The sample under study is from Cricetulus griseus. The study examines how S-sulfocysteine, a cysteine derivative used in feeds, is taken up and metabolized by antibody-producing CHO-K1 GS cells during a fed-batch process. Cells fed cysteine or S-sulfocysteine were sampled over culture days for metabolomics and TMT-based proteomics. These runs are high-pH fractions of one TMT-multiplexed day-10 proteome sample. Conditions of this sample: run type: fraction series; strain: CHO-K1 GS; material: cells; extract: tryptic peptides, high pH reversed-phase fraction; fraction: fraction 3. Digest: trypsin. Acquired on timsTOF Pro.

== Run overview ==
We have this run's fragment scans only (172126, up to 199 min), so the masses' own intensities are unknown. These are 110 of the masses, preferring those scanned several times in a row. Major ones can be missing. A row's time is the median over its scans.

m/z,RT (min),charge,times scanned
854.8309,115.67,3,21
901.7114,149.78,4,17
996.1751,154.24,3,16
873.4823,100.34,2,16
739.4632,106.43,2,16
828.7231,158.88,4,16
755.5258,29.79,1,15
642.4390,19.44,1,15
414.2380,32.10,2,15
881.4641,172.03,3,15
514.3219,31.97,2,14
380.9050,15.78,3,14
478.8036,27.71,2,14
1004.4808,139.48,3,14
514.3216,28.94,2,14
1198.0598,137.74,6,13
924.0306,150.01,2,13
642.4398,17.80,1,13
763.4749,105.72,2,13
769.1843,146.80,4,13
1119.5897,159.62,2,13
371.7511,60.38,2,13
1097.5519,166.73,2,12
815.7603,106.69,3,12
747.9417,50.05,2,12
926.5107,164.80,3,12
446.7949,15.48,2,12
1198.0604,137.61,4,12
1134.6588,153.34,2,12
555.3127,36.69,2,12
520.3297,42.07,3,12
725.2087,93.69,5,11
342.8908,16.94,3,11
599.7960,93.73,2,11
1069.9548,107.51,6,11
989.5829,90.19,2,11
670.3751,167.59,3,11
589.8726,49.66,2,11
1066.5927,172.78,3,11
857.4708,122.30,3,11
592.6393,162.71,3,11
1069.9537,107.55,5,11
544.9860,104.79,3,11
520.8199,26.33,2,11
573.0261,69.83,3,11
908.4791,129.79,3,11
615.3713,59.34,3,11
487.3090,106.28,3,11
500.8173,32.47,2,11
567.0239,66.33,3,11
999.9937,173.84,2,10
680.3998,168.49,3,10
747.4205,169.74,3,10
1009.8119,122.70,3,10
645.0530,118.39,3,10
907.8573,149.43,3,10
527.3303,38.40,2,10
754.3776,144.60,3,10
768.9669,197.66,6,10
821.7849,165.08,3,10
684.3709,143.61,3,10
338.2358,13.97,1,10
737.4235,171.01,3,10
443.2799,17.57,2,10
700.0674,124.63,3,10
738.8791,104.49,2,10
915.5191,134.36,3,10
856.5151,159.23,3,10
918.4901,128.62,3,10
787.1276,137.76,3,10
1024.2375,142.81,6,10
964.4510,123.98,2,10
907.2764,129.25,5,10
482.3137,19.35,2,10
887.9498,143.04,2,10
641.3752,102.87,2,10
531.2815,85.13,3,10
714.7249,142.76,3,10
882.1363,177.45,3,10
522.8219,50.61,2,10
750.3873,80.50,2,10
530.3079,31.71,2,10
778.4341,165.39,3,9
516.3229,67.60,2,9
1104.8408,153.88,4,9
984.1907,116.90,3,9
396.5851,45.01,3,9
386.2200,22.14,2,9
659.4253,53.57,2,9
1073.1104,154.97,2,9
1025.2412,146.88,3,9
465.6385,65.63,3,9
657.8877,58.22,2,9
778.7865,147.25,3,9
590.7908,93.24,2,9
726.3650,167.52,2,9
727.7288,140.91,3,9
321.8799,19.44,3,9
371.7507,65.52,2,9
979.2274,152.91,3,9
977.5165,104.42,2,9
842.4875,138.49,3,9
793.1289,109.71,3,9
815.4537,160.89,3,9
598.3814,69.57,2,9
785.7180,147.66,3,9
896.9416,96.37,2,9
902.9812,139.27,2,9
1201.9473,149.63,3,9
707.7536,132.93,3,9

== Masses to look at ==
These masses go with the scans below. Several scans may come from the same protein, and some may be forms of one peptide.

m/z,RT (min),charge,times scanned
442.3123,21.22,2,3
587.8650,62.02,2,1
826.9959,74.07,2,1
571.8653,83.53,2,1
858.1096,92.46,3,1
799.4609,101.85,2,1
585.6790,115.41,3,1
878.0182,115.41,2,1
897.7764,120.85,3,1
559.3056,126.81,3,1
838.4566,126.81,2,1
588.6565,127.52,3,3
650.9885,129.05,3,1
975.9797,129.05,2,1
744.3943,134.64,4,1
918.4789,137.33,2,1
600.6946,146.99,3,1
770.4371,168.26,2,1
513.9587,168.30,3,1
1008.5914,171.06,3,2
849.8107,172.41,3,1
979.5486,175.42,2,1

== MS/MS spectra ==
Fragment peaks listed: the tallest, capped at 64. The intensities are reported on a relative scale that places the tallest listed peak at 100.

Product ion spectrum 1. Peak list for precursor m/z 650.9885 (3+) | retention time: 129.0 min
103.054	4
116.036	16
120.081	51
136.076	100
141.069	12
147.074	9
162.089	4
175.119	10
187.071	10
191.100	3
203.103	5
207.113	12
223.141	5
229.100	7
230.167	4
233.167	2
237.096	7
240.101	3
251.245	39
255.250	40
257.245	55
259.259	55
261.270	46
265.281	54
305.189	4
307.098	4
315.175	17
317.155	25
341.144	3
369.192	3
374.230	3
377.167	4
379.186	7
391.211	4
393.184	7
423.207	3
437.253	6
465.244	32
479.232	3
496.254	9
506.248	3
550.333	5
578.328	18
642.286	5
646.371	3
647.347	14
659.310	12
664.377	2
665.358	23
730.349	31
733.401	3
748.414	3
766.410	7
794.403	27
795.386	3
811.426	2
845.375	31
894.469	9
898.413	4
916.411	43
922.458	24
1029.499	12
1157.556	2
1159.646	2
Ions assigned: y(1) = 175.119 | y(4) = 496.254 | y(5) = 659.310 | y(6) = 730.349 | y(7) = 845.375 | y(8) = 916.411 | y(9) = 1029.499 | y(10) = 1157.556 | b(1) = 465.244 | b(2) = 578.328 | b(3) = 665.358 | b(4) = 794.403 | b(5) = 922.458 | y(3)-H2O = 391.211 | y(5)-NH3 = 642.286 | y(8)-H2O = 898.413 | y(9)-H2O 2+ = 506.248 | b(3)-H2O = 647.347 | a(1) = 437.253 | a(2) = 550.333 | a(4) = 766.410 | a(5) = 894.469 | AD internal = 187.071 | immonium F = 120.081 | immonium Y = 136.076
What it could be:
1. [TMTpro]-C[Carbamidomethyl]LSEQIADAYSSFR (confidence 99%)
Source protein: Torsin-1A-interacting protein 1 (Tor1aip1, A0A9J7G567)

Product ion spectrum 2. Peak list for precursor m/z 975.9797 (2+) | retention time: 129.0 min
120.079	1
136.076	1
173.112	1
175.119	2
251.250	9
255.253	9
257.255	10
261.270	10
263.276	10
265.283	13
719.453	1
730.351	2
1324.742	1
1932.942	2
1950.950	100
Ions assigned: y(1) = 175.119 | y(6) = 730.351 | parent = 1950.950 | immonium F = 120.079 | immonium Y = 136.076
What it could be:
1. [TMTpro]-C[Carbamidomethyl]LSEQIADAYSSFR (confidence 60%)
2. none of these (confidence 40%)
Source protein: Torsin-1A-interacting protein 1 (Tor1aip1, A0A9J7G567), if the peptide is right

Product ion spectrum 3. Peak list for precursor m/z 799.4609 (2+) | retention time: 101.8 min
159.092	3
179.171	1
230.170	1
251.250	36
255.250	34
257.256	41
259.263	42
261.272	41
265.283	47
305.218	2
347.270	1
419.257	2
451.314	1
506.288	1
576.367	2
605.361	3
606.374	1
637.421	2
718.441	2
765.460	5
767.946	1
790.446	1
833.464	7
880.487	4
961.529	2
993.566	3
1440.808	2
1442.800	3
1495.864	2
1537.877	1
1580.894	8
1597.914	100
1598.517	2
Ions assigned: y(1) = 451.314 | y(3) = 765.460 | y(4) = 880.487 | y(5) = 993.566 | b(1) = 419.257 | b(2) = 506.288 | b(3) = 605.361 | b(4) = 718.441 | b(5) = 833.464 | b(6) = 961.529 | parent-H2O 2+ = 790.446 | parent = 1597.914 | immonium W = 159.092
What it could be:
1. [TMTpro]-NSVIDQWK[TMTpro] (confidence 90%)
Source protein: Fatty-acid amide hydrolase 1 (Faah, G3GYM8)

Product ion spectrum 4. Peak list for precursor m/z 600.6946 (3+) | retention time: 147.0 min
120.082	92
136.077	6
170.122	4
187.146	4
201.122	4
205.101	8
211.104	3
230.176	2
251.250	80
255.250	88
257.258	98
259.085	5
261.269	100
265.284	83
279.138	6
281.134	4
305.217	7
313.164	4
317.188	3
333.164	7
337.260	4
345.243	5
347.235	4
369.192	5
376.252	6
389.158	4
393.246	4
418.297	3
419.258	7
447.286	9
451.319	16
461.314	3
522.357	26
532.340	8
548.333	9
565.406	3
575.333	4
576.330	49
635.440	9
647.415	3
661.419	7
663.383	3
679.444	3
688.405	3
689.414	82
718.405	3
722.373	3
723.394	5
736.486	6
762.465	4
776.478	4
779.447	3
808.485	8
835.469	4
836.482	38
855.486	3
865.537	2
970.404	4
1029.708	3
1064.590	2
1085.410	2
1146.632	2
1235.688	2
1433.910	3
Ions assigned: y(1) = 451.319 | y(2) = 522.357 | y(3) = 635.440 | y(4) = 736.486 | y(5) = 865.537 | b(1) = 376.252 | b(2) = 447.286 | b(3) = 576.330 | b(4) = 689.414 | b(5) = 836.482 | b(7) = 1064.590 | a(3) = 548.333 | a(4) = 661.419 | a(5) = 808.485 | immonium F = 120.082
What it could be:
1. [TMTpro]-AAELFVETIAK[TMTpro] (confidence 99%)
Source protein: DNA polymerase epsilon subunit 4 (Pole4, A0A9J7GGY8)

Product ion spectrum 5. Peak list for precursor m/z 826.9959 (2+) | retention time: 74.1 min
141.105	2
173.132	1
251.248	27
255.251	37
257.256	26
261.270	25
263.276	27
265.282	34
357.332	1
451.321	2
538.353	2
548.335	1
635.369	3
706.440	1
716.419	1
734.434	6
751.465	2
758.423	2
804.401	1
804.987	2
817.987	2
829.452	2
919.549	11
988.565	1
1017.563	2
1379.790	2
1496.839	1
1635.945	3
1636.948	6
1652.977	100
Ions assigned: y(1) = 451.321 | y(2) = 538.353 | y(4) = 751.465 | y(6) = 919.549 | b(3) = 548.335 | b(4) = 635.369 | b(5) = 734.434 | a(5) = 706.440 | parent-H2O 2+ = 817.987 | parent = 1652.977
What it could be:
1. [TMTpro]-TAASVPANVSK[TMTpro] (confidence 90%)
Source protein: RalBP1 associated Eps domain containing protein (Reps1, A0A8C2MZM2)

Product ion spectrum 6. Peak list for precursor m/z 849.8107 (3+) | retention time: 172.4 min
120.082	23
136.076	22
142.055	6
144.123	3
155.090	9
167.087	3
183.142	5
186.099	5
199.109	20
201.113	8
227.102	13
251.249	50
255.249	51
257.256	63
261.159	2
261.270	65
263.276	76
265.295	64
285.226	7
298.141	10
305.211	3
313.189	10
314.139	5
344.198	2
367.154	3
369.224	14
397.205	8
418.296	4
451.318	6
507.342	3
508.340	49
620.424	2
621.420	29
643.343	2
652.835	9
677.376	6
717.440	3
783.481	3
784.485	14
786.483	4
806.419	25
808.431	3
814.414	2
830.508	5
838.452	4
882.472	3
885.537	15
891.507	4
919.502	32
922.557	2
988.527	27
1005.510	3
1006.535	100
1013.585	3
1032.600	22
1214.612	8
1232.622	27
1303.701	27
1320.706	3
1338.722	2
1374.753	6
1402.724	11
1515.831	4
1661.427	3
Ions assigned: y(1) = 451.318 | y(2) = 508.340 | y(3) = 621.420 | y(4) = 784.485 | y(5) = 885.537 | y(6) = 1032.600 | b(1) = 418.296 | b(4) = 677.376 | b(5) = 806.419 | b(6) = 919.502 | b(7) = 1006.535 | b(9) = 1232.622 | b(11) = 1402.724 | b(12) = 1515.831 | b(7)-H2O = 988.527 | b(9)-H2O = 1214.612 | a(6) = 891.507 | PE-CO internal = 199.109 | PE internal = 227.102 | LF internal = 261.159 | PEA internal = 298.141 | PEAV internal = 397.205 | immonium F = 120.082 | immonium Y = 136.076 | cleaved tag = 305.211
What it could be:
1. [TMTpro]-LDSGELSPEAVLFTYLGK[TMTpro] (confidence 99%)
Source protein: Fatty-acid amide hydrolase 1 (Faah, G3GYM8)

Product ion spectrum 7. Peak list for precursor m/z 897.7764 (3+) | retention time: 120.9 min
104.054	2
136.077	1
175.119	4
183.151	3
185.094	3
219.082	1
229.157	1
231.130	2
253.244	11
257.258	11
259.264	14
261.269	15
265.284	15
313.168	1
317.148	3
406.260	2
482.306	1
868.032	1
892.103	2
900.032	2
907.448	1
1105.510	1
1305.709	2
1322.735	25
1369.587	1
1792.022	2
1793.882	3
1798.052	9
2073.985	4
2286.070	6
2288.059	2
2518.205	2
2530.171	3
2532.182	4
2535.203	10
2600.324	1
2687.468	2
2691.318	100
Ions assigned: y(1) = 175.119 | y(4) = 482.306 | y(11) = 1322.735 | y(18) = 2073.985 | y(20) = 2286.070 | b(1) = 406.260 | b(6) = 907.448 | b(10) = 1369.587 | b(17) 2+ = 1105.510 | y(11)-NH3 = 1305.709 | parent-NH3 3+ = 892.103 | parent = 2691.318 | immonium M = 104.054
What it could be:
1. [TMTpro]-TPDASMMSEDPISNLC[Carbamidomethyl]RPPLR (confidence 90%)
Source protein: Torsin-1A-interacting protein 1 (Tor1aip1, A0A9J7G567)

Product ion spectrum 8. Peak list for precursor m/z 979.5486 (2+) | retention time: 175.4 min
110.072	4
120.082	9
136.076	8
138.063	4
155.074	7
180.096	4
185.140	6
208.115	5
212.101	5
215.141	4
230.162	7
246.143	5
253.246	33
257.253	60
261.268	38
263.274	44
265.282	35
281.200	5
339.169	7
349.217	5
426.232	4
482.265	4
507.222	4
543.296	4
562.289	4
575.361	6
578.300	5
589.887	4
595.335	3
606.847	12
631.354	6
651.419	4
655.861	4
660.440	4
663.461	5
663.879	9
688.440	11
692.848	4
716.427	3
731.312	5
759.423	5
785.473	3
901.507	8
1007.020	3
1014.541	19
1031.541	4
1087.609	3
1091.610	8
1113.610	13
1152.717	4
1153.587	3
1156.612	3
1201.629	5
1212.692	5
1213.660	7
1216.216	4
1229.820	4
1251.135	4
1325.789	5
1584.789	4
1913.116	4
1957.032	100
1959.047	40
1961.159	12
Ions assigned: b(4) = 688.440 | b(5) = 785.473 | b(7) = 1014.541 | b(8) = 1113.610 | b(9) = 1212.692 | b(10) = 1325.789 | y(10)-NH3 = 1156.612
What it could be:
1. [TMTpro]-AAQLPNDVVLQIMEL (confidence 40%)
2. none of these (confidence 60%)
Source protein: RalBP1 associated Eps domain containing protein (Reps1, A0A8C2MZM2), if the peptide is right

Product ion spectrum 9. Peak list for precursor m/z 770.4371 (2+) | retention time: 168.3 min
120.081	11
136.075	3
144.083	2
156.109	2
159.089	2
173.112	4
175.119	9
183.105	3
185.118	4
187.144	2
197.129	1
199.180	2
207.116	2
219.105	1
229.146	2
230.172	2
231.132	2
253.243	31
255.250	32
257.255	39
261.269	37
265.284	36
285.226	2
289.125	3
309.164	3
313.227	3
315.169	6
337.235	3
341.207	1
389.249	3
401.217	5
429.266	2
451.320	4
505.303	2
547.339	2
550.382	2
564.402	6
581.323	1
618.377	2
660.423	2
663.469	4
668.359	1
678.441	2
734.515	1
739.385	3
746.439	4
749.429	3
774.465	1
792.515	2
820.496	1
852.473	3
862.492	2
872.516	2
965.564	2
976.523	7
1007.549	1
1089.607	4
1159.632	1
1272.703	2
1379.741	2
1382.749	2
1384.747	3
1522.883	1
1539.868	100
Ions assigned: y(1) = 175.119 | y(3) = 389.249 | y(8) = 872.516 | b(3) = 668.359 | b(4) = 739.385 | b(5) = 852.473 | b(6) = 965.564 | parent = 1539.868 | immonium F = 120.081
What it could be:
1. [TMTpro]-SFEALLADLTR (confidence 90%)
Source protein: Serine/threonine-protein kinase DCLK1 (Dclk1, A0A8C2LTW4)

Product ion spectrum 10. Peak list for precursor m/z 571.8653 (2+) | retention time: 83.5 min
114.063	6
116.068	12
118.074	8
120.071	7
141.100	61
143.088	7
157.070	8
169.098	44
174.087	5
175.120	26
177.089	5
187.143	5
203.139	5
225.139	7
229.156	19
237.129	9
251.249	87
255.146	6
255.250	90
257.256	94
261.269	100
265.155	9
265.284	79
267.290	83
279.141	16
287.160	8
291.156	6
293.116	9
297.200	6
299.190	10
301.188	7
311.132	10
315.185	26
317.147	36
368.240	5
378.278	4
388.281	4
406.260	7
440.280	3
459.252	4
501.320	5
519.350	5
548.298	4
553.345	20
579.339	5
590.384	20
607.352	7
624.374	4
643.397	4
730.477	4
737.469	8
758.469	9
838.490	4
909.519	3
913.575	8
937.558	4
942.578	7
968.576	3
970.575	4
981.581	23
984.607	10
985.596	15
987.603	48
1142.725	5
Ions assigned: y(1) = 175.120 | y(5) = 553.345 | y(6) = 624.374 | y(7) = 737.469 | b(1) = 406.260 | b(2) = 519.350 | b(3) = 590.384 | b(5) = 758.469 | y(2)-NH3 = 255.146 | y(6)-NH3 = 607.352 | a(5) = 730.477 | parent = 1142.725
What it could be:
1. [TMTpro]-TIAPALPR (confidence 90%)
Source protein: Endoplasmic reticulum junction formation protein lunapark (Lnpk, A0A9J7JKN5)

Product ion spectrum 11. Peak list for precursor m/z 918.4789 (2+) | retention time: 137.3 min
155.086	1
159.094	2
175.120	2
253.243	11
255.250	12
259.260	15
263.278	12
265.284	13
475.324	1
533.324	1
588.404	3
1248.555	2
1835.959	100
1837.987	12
Ions assigned: y(1) = 175.120 | y(9) = 1248.555 | b(2) = 475.324 | b(3) = 588.404 | immonium W = 159.094
What it could be:
1. [TMTpro]-VALPWQEEMC[Carbamidomethyl]LR (confidence 85%)
2. none of these (confidence 15%)
Source protein: Fatty-acid amide hydrolase 1 (Faah, G3GYM8)

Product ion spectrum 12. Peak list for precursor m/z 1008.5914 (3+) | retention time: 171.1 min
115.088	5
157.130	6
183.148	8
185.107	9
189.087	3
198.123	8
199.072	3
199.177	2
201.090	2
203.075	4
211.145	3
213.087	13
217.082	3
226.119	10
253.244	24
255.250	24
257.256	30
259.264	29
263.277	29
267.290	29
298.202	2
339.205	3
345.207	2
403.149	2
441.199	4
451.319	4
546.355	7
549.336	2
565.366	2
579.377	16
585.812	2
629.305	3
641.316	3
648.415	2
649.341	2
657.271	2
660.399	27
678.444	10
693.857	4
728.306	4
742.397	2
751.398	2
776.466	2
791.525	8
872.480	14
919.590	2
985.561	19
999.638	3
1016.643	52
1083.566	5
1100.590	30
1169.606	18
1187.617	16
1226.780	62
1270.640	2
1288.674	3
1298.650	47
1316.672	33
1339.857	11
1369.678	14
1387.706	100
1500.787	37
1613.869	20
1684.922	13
Ions assigned: y(1) = 451.319 | y(2) = 579.377 | y(3) = 678.444 | y(4) = 791.525 | y(5) = 919.590 | y(6) = 1016.643 | y(7) 2+ = 565.366 | y(8) = 1226.780 | y(9) = 1339.857 | b(2) = 546.355 | b(3) = 660.399 | b(5) = 872.480 | b(6) = 985.561 | b(7) = 1100.590 | b(8) = 1187.617 | b(9) = 1316.672 | b(10) = 1387.706 | b(11) = 1500.787 | b(12) = 1613.869 | b(13) = 1684.922 | b(7)-NH3 = 1083.566 | b(8)-H2O = 1169.606 | b(9)-H2O = 1298.650 | b(10)-H2O = 1369.678 | a(9) = 1288.674 | LP-CO internal = 183.148 | SE-CO internal = 189.087 | PQ-CO internal = 198.123 | SE-H2O internal = 199.072 | LP internal = 211.145 | PD internal = 213.087 | SE internal = 217.082 | PQ internal = 226.119 | LPQ internal = 339.205 | PDLD internal = 441.199 | PLPQL internal = 549.336 | PDLDSE internal = 657.271
What it could be:
1. [TMTpro]-LQNPDLDSEALLALPLPQLVQK[TMTpro] (confidence 99%)
Source protein: Fatty-acid amide hydrolase 1 (Faah, G3GYM8)

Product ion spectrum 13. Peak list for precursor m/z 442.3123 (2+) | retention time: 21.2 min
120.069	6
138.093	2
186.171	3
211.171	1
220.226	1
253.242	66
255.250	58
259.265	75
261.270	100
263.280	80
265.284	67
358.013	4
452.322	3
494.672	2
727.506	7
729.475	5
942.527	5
Ions assigned: none made
What it could be: no confident match

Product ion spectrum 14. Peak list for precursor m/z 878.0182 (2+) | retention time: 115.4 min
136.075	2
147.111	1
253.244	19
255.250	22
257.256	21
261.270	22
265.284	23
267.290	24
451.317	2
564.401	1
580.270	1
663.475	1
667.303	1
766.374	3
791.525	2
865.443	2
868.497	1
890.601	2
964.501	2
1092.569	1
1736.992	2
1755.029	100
Ions assigned: y(1) = 451.317 | y(2) = 564.401 | y(3) = 663.475 | y(4) = 791.525 | y(5) = 890.601 | b(2) = 580.270 | b(3) = 667.303 | b(4) = 766.374 | b(5) = 865.443 | b(6) = 964.501 | b(7) = 1092.569 | parent = 1755.029
What it could be:
1. [TMTpro]-C[Carbamidomethyl]DSVVVQVLK[TMTpro] (confidence 90%)
Source protein: Fatty-acid amide hydrolase 1 (Faah, G3GYM8)

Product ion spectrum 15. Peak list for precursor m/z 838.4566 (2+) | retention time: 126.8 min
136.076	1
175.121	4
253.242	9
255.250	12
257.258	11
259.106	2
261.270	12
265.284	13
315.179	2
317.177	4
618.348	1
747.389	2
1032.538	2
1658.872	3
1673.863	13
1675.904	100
Ions assigned: y(1) = 175.121 | b(3) = 618.348 | b(4) = 747.389 | b(6) = 1032.538 | parent = 1675.904
What it could be:
1. [TMTpro]-NAQEWVEQVIR (confidence 90%)
Source protein: Torsin-1A-interacting protein 1 (Tor1aip1, A0A9J7G567)

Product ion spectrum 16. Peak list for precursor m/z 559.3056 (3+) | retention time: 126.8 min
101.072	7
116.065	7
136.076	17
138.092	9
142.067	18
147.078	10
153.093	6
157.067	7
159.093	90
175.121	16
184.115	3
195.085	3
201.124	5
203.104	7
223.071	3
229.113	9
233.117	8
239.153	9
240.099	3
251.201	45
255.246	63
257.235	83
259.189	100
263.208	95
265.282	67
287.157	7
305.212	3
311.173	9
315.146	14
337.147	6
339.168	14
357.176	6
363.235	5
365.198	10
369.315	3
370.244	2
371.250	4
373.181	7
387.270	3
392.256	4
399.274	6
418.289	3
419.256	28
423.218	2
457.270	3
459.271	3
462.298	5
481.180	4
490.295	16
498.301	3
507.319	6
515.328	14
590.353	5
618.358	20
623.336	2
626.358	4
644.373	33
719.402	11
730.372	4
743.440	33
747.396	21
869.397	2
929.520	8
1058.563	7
Same neutral mass as scan 15, at another charge and at about the same time. Recurring here: scan 15's b(3), b(4) and y(1).
Ions assigned: y(1) = 175.121 | y(3) = 387.270 | y(4) = 515.328 | y(5) = 644.373 | y(6) = 743.440 | y(7) = 929.520 | y(8) = 1058.563 | b(1) = 419.256 | b(2) = 490.295 | b(3) = 618.358 | b(4) = 747.396 | y(3)-NH3 = 370.244 | y(4)-NH3 = 498.301 | y(5)-H2O = 626.358 | b(4)-NH3 = 730.372 | a(2) = 462.298 | a(3) = 590.353 | a(4) = 719.402 | VEQ-H2O internal = 339.168 | VEQ internal = 357.176 | immonium Q = 101.072 | immonium W = 159.093 | cleaved tag = 305.212
What it could be:
1. [TMTpro]-NAQEWVEQVIR (confidence 99%)
Source protein: Torsin-1A-interacting protein 1 (Tor1aip1, A0A9J7G567)

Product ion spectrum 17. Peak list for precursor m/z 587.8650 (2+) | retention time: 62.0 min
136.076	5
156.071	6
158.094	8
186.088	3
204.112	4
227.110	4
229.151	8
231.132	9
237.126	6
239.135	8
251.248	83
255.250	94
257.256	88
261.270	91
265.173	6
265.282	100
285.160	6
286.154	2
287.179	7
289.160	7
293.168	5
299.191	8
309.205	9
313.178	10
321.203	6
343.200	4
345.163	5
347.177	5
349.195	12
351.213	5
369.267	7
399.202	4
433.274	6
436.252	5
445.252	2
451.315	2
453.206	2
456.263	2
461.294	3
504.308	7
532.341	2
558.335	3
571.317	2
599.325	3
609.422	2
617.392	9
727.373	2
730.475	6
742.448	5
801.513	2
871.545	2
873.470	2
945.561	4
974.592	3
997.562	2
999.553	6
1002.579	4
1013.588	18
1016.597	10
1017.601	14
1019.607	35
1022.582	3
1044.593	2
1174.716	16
Ions assigned: y(4) = 445.252 | y(5) = 558.335 | y(7) = 742.448 | b(1) = 433.274 | b(2) = 504.308 | b(3) = 617.392 | b(4) = 730.475 | b(5) = 801.513 | y(1)-NH3 = 158.094 | y(2)-NH3 = 286.154 | parent = 1174.716
What it could be:
1. [TMTpro]-QAILAAQR (confidence 90%)
Source protein: Endothelial differentiation-related factor 1 (Edf1, A0A3L7HDD8)

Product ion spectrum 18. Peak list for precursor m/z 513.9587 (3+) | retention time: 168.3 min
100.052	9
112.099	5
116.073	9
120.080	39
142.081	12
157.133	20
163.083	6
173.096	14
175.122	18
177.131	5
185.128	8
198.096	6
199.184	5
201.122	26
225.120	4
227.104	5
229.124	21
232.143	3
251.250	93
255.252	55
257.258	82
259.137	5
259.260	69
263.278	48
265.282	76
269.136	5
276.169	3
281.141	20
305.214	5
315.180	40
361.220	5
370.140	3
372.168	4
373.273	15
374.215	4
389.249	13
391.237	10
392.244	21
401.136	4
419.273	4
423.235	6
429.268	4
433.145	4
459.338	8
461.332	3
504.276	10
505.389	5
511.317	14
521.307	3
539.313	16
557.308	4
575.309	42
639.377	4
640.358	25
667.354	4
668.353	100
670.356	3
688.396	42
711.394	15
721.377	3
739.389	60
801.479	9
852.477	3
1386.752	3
Same neutral mass as scan 9, in a different charge state and at about the same time. Shared peaks include that scan's b(3), b(4), b(5), y(1) and y(3).
Ions assigned: y(1) = 175.122 | y(2) = 276.169 | y(3) = 389.249 | y(4) = 504.276 | y(5) = 575.309 | y(6) = 688.396 | y(7) = 801.479 | b(1) = 392.244 | b(2) = 539.313 | b(3) = 668.353 | b(4) = 739.389 | b(5) = 852.477 | y(2)-NH3 = 259.137 | y(5)-H2O = 557.308 | b(2)-H2O = 521.307 | b(4)-H2O = 721.377 | a(2) = 511.317 | a(3) = 640.358 | a(4) = 711.394 | immonium F = 120.080 | cleaved tag = 305.214
What it could be:
1. [TMTpro]-SFEALLADLTR (confidence 99%)
Source protein: Serine/threonine-protein kinase DCLK1 (Dclk1, A0A8C2LTW4)

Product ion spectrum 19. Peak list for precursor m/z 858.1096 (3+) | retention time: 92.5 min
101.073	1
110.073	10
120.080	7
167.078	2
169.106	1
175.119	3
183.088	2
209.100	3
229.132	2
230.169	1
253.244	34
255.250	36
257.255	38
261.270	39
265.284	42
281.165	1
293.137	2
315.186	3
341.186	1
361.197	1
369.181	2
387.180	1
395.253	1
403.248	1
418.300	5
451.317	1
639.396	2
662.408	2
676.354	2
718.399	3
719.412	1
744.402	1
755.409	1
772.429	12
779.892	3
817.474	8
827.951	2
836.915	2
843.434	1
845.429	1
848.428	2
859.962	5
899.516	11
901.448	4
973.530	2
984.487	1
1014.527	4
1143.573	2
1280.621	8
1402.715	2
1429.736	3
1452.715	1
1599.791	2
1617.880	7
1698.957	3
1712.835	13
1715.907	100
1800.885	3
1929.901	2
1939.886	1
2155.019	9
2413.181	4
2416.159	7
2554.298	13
Ions assigned: y(1) = 175.119 | y(7) = 772.429 | y(9) = 1014.527 | y(10) = 1143.573 | y(11) = 1280.621 | y(13) = 1452.715 | y(14) = 1599.791 | y(17) = 1929.901 | y(19) = 2155.019 | b(1) = 418.300 | b(6) = 973.530 | b(10) = 1429.736 | b(11) 2+ = 779.892 | b(12) 2+ = 836.915 | b(13) = 1800.885 | y(7)-NH3 = 755.409 | b(15)-NH3 2+ = 984.487 | immonium H = 110.073 | immonium F = 120.080
What it could be:
1. [TMTpro]-LPQSQDFTAHENQPSVLNSR (confidence 99%)
Source protein: Torsin-1A-interacting protein 1 (Tor1aip1, A0A9J7G567)

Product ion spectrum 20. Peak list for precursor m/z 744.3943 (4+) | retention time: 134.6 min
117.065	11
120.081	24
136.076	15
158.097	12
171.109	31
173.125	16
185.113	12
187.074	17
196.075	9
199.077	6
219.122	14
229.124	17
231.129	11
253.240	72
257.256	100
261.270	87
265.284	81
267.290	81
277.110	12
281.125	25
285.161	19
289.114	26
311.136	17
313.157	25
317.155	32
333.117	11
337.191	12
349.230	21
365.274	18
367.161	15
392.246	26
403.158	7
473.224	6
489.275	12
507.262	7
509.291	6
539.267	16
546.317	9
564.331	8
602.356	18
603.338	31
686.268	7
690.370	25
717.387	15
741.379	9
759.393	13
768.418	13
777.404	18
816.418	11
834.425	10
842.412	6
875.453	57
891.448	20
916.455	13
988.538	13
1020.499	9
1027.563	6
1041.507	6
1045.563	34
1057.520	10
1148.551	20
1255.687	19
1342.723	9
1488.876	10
Ions assigned: y(5) = 489.275 | y(6) = 602.356 | y(7) = 717.387 | y(9) = 875.453 | y(10) = 988.538 | y(11) = 1045.563 | y(13) = 1255.687 | y(14) = 1342.723 | b(1) = 392.246 | b(3) = 546.317 | b(4) = 603.338 | b(5) = 690.370 | b(6) = 777.404 | b(7) = 834.425 | b(8) = 891.448 | b(9) = 1020.499 | b(11) = 1148.551 | y(11)-H2O = 1027.563 | b(6)-H2O = 759.393 | b(7)-H2O = 816.418 | GGSS internal = 289.114
What it could be:
1. [TMTpro]-SPGGSSGGEGALIGSGGSPLGLGTDIGGSIR (confidence 99%)
Source protein: Fatty-acid amide hydrolase 1 (Faah, G3GYM8)

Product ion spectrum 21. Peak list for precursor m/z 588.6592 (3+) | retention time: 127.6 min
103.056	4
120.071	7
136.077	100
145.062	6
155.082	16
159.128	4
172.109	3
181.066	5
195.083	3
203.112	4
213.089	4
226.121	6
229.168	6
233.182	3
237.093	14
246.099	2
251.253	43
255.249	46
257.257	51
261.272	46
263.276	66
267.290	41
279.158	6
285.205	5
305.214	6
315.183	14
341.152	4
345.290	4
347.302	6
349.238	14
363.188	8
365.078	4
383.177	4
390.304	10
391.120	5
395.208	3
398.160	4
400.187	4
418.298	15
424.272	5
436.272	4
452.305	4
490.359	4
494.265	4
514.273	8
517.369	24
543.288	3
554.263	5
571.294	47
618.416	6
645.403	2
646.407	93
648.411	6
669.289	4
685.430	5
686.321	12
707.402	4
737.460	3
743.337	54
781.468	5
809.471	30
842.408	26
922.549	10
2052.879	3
Ions assigned: y(4) = 514.273 | y(5) = 571.294 | y(6) = 686.321 | y(7) = 743.337 | y(8) = 842.408 | b(1) = 418.298 | b(2) = 517.369 | b(3) = 646.407 | b(4) = 809.471 | b(5) = 922.549 | y(5)-NH3 = 554.263 | y(6)-NH3 = 669.289 | a(1) = 390.304 | a(3) = 618.416 | GP internal = 155.082 | immonium Y = 136.077 | cleaved tag = 305.214
What it could be:
1. [TMTpro]-IVEYLVGDGPQNR (confidence 99%)
Source protein: Endoplasmic reticulum junction formation protein lunapark (Lnpk, A0A9J7JKN5)

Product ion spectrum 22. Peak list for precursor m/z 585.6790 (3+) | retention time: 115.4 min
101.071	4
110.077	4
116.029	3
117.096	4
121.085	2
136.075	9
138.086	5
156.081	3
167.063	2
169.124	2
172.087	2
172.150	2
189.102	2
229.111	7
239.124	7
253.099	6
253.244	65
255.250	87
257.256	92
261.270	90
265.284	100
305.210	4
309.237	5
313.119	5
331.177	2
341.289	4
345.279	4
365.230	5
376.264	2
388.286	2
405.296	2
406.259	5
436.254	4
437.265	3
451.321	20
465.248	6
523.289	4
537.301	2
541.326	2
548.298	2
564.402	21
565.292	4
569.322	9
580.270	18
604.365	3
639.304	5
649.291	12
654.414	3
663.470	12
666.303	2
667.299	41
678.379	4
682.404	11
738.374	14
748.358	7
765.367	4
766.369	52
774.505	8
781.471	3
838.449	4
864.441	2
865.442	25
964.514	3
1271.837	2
The same neutral mass as scan 14, at another charge and at about the same time. The peaks in common include scan 14's b(2), b(3), b(4), b(5), b(6), y(1), y(2) and y(3).
Ions assigned: y(1) = 451.321 | y(2) = 564.402 | y(3) = 663.470 | b(1) = 465.248 | b(2) = 580.270 | b(3) = 667.299 | b(4) = 766.369 | b(5) = 865.442 | b(6) = 964.514 | y(4)-NH3 = 774.505 | b(3)-H2O = 649.291 | b(4)-H2O = 748.358 | a(3) = 639.304 | a(4) = 738.374 | immonium Q = 101.071
What it could be:
1. [TMTpro]-C[Carbamidomethyl]DSVVVQVLK[TMTpro] (confidence 99%)
Source protein: Fatty-acid amide hydrolase 1 (Faah, G3GYM8)

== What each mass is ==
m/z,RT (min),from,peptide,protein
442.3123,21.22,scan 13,unassigned,-
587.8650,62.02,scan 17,[TMTpro]-QAILAAQR,Edf1
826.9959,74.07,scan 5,[TMTpro]-TAASVPANVSK[TMTpro],Reps1
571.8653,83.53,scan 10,[TMTpro]-TIAPALPR,Lnpk
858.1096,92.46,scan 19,[TMTpro]-LPQSQDFTAHENQPSVLNSR,Tor1aip1
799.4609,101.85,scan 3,[TMTpro]-NSVIDQWK[TMTpro],Faah
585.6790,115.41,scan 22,[TMTpro]-C[Carbamidomethyl]DSVVVQVLK[TMTpro],Faah
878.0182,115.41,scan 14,[TMTpro]-C[Carbamidomethyl]DSVVVQVLK[TMTpro],Faah
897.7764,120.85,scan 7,[TMTpro]-TPDASMMSEDPISNLC[Carbamidomethyl]RPPLR,Tor1aip1
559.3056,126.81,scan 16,[TMTpro]-NAQEWVEQVIR,Tor1aip1
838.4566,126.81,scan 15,[TMTpro]-NAQEWVEQVIR,Tor1aip1
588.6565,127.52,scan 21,[TMTpro]-IVEYLVGDGPQNR,Lnpk
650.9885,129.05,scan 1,[TMTpro]-C[Carbamidomethyl]LSEQIADAYSSFR,Tor1aip1
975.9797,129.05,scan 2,[TMTpro]-C[Carbamidomethyl]LSEQIADAYSSFR (uncertain),"Tor1aip1, if the peptide is right"
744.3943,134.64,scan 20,[TMTpro]-SPGGSSGGEGALIGSGGSPLGLGTDIGGSIR,Faah
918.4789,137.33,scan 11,[TMTpro]-VALPWQEEMC[Carbamidomethyl]LR,Faah
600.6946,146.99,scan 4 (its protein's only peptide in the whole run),[TMTpro]-AAELFVETIAK[TMTpro],Pole4 (rests on one peptide)
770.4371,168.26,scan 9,[TMTpro]-SFEALLADLTR,Dclk1
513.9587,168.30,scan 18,[TMTpro]-SFEALLADLTR,Dclk1
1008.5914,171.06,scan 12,[TMTpro]-LQNPDLDSEALLALPLPQLVQK[TMTpro],Faah
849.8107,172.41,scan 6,[TMTpro]-LDSGELSPEAVLFTYLGK[TMTpro],Faah
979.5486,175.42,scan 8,[TMTpro]-AAQLPNDVVLQIMEL (only a guess),"Reps1, if the peptide is right"

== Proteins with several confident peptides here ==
- Scans 1, 7, 15, 16 and 19: 4 peptides of Torsin-1A-interacting protein 1 (Tor1aip1, A0A9J7G567). These scans cover residues 178-198, 274-293, 297-307 and 435-448 of its 594 residues. Scan 2 may belong here too.
- Scans 3, 6, 11, 12, 14, 20 and 22: 6 peptides of Fatty-acid amide hydrolase 1 (Faah, G3GYM8). These scans cover residues 64-103, 166-175, 213-243, 456-463 and 552-563 of its 579 residues.
- Scans 10 and 21: 2 peptides of Endoplasmic reticulum junction formation protein lunapark (Lnpk, A0A9J7JKN5). These scans cover residues 211-218 and 254-266 of its 425 residues.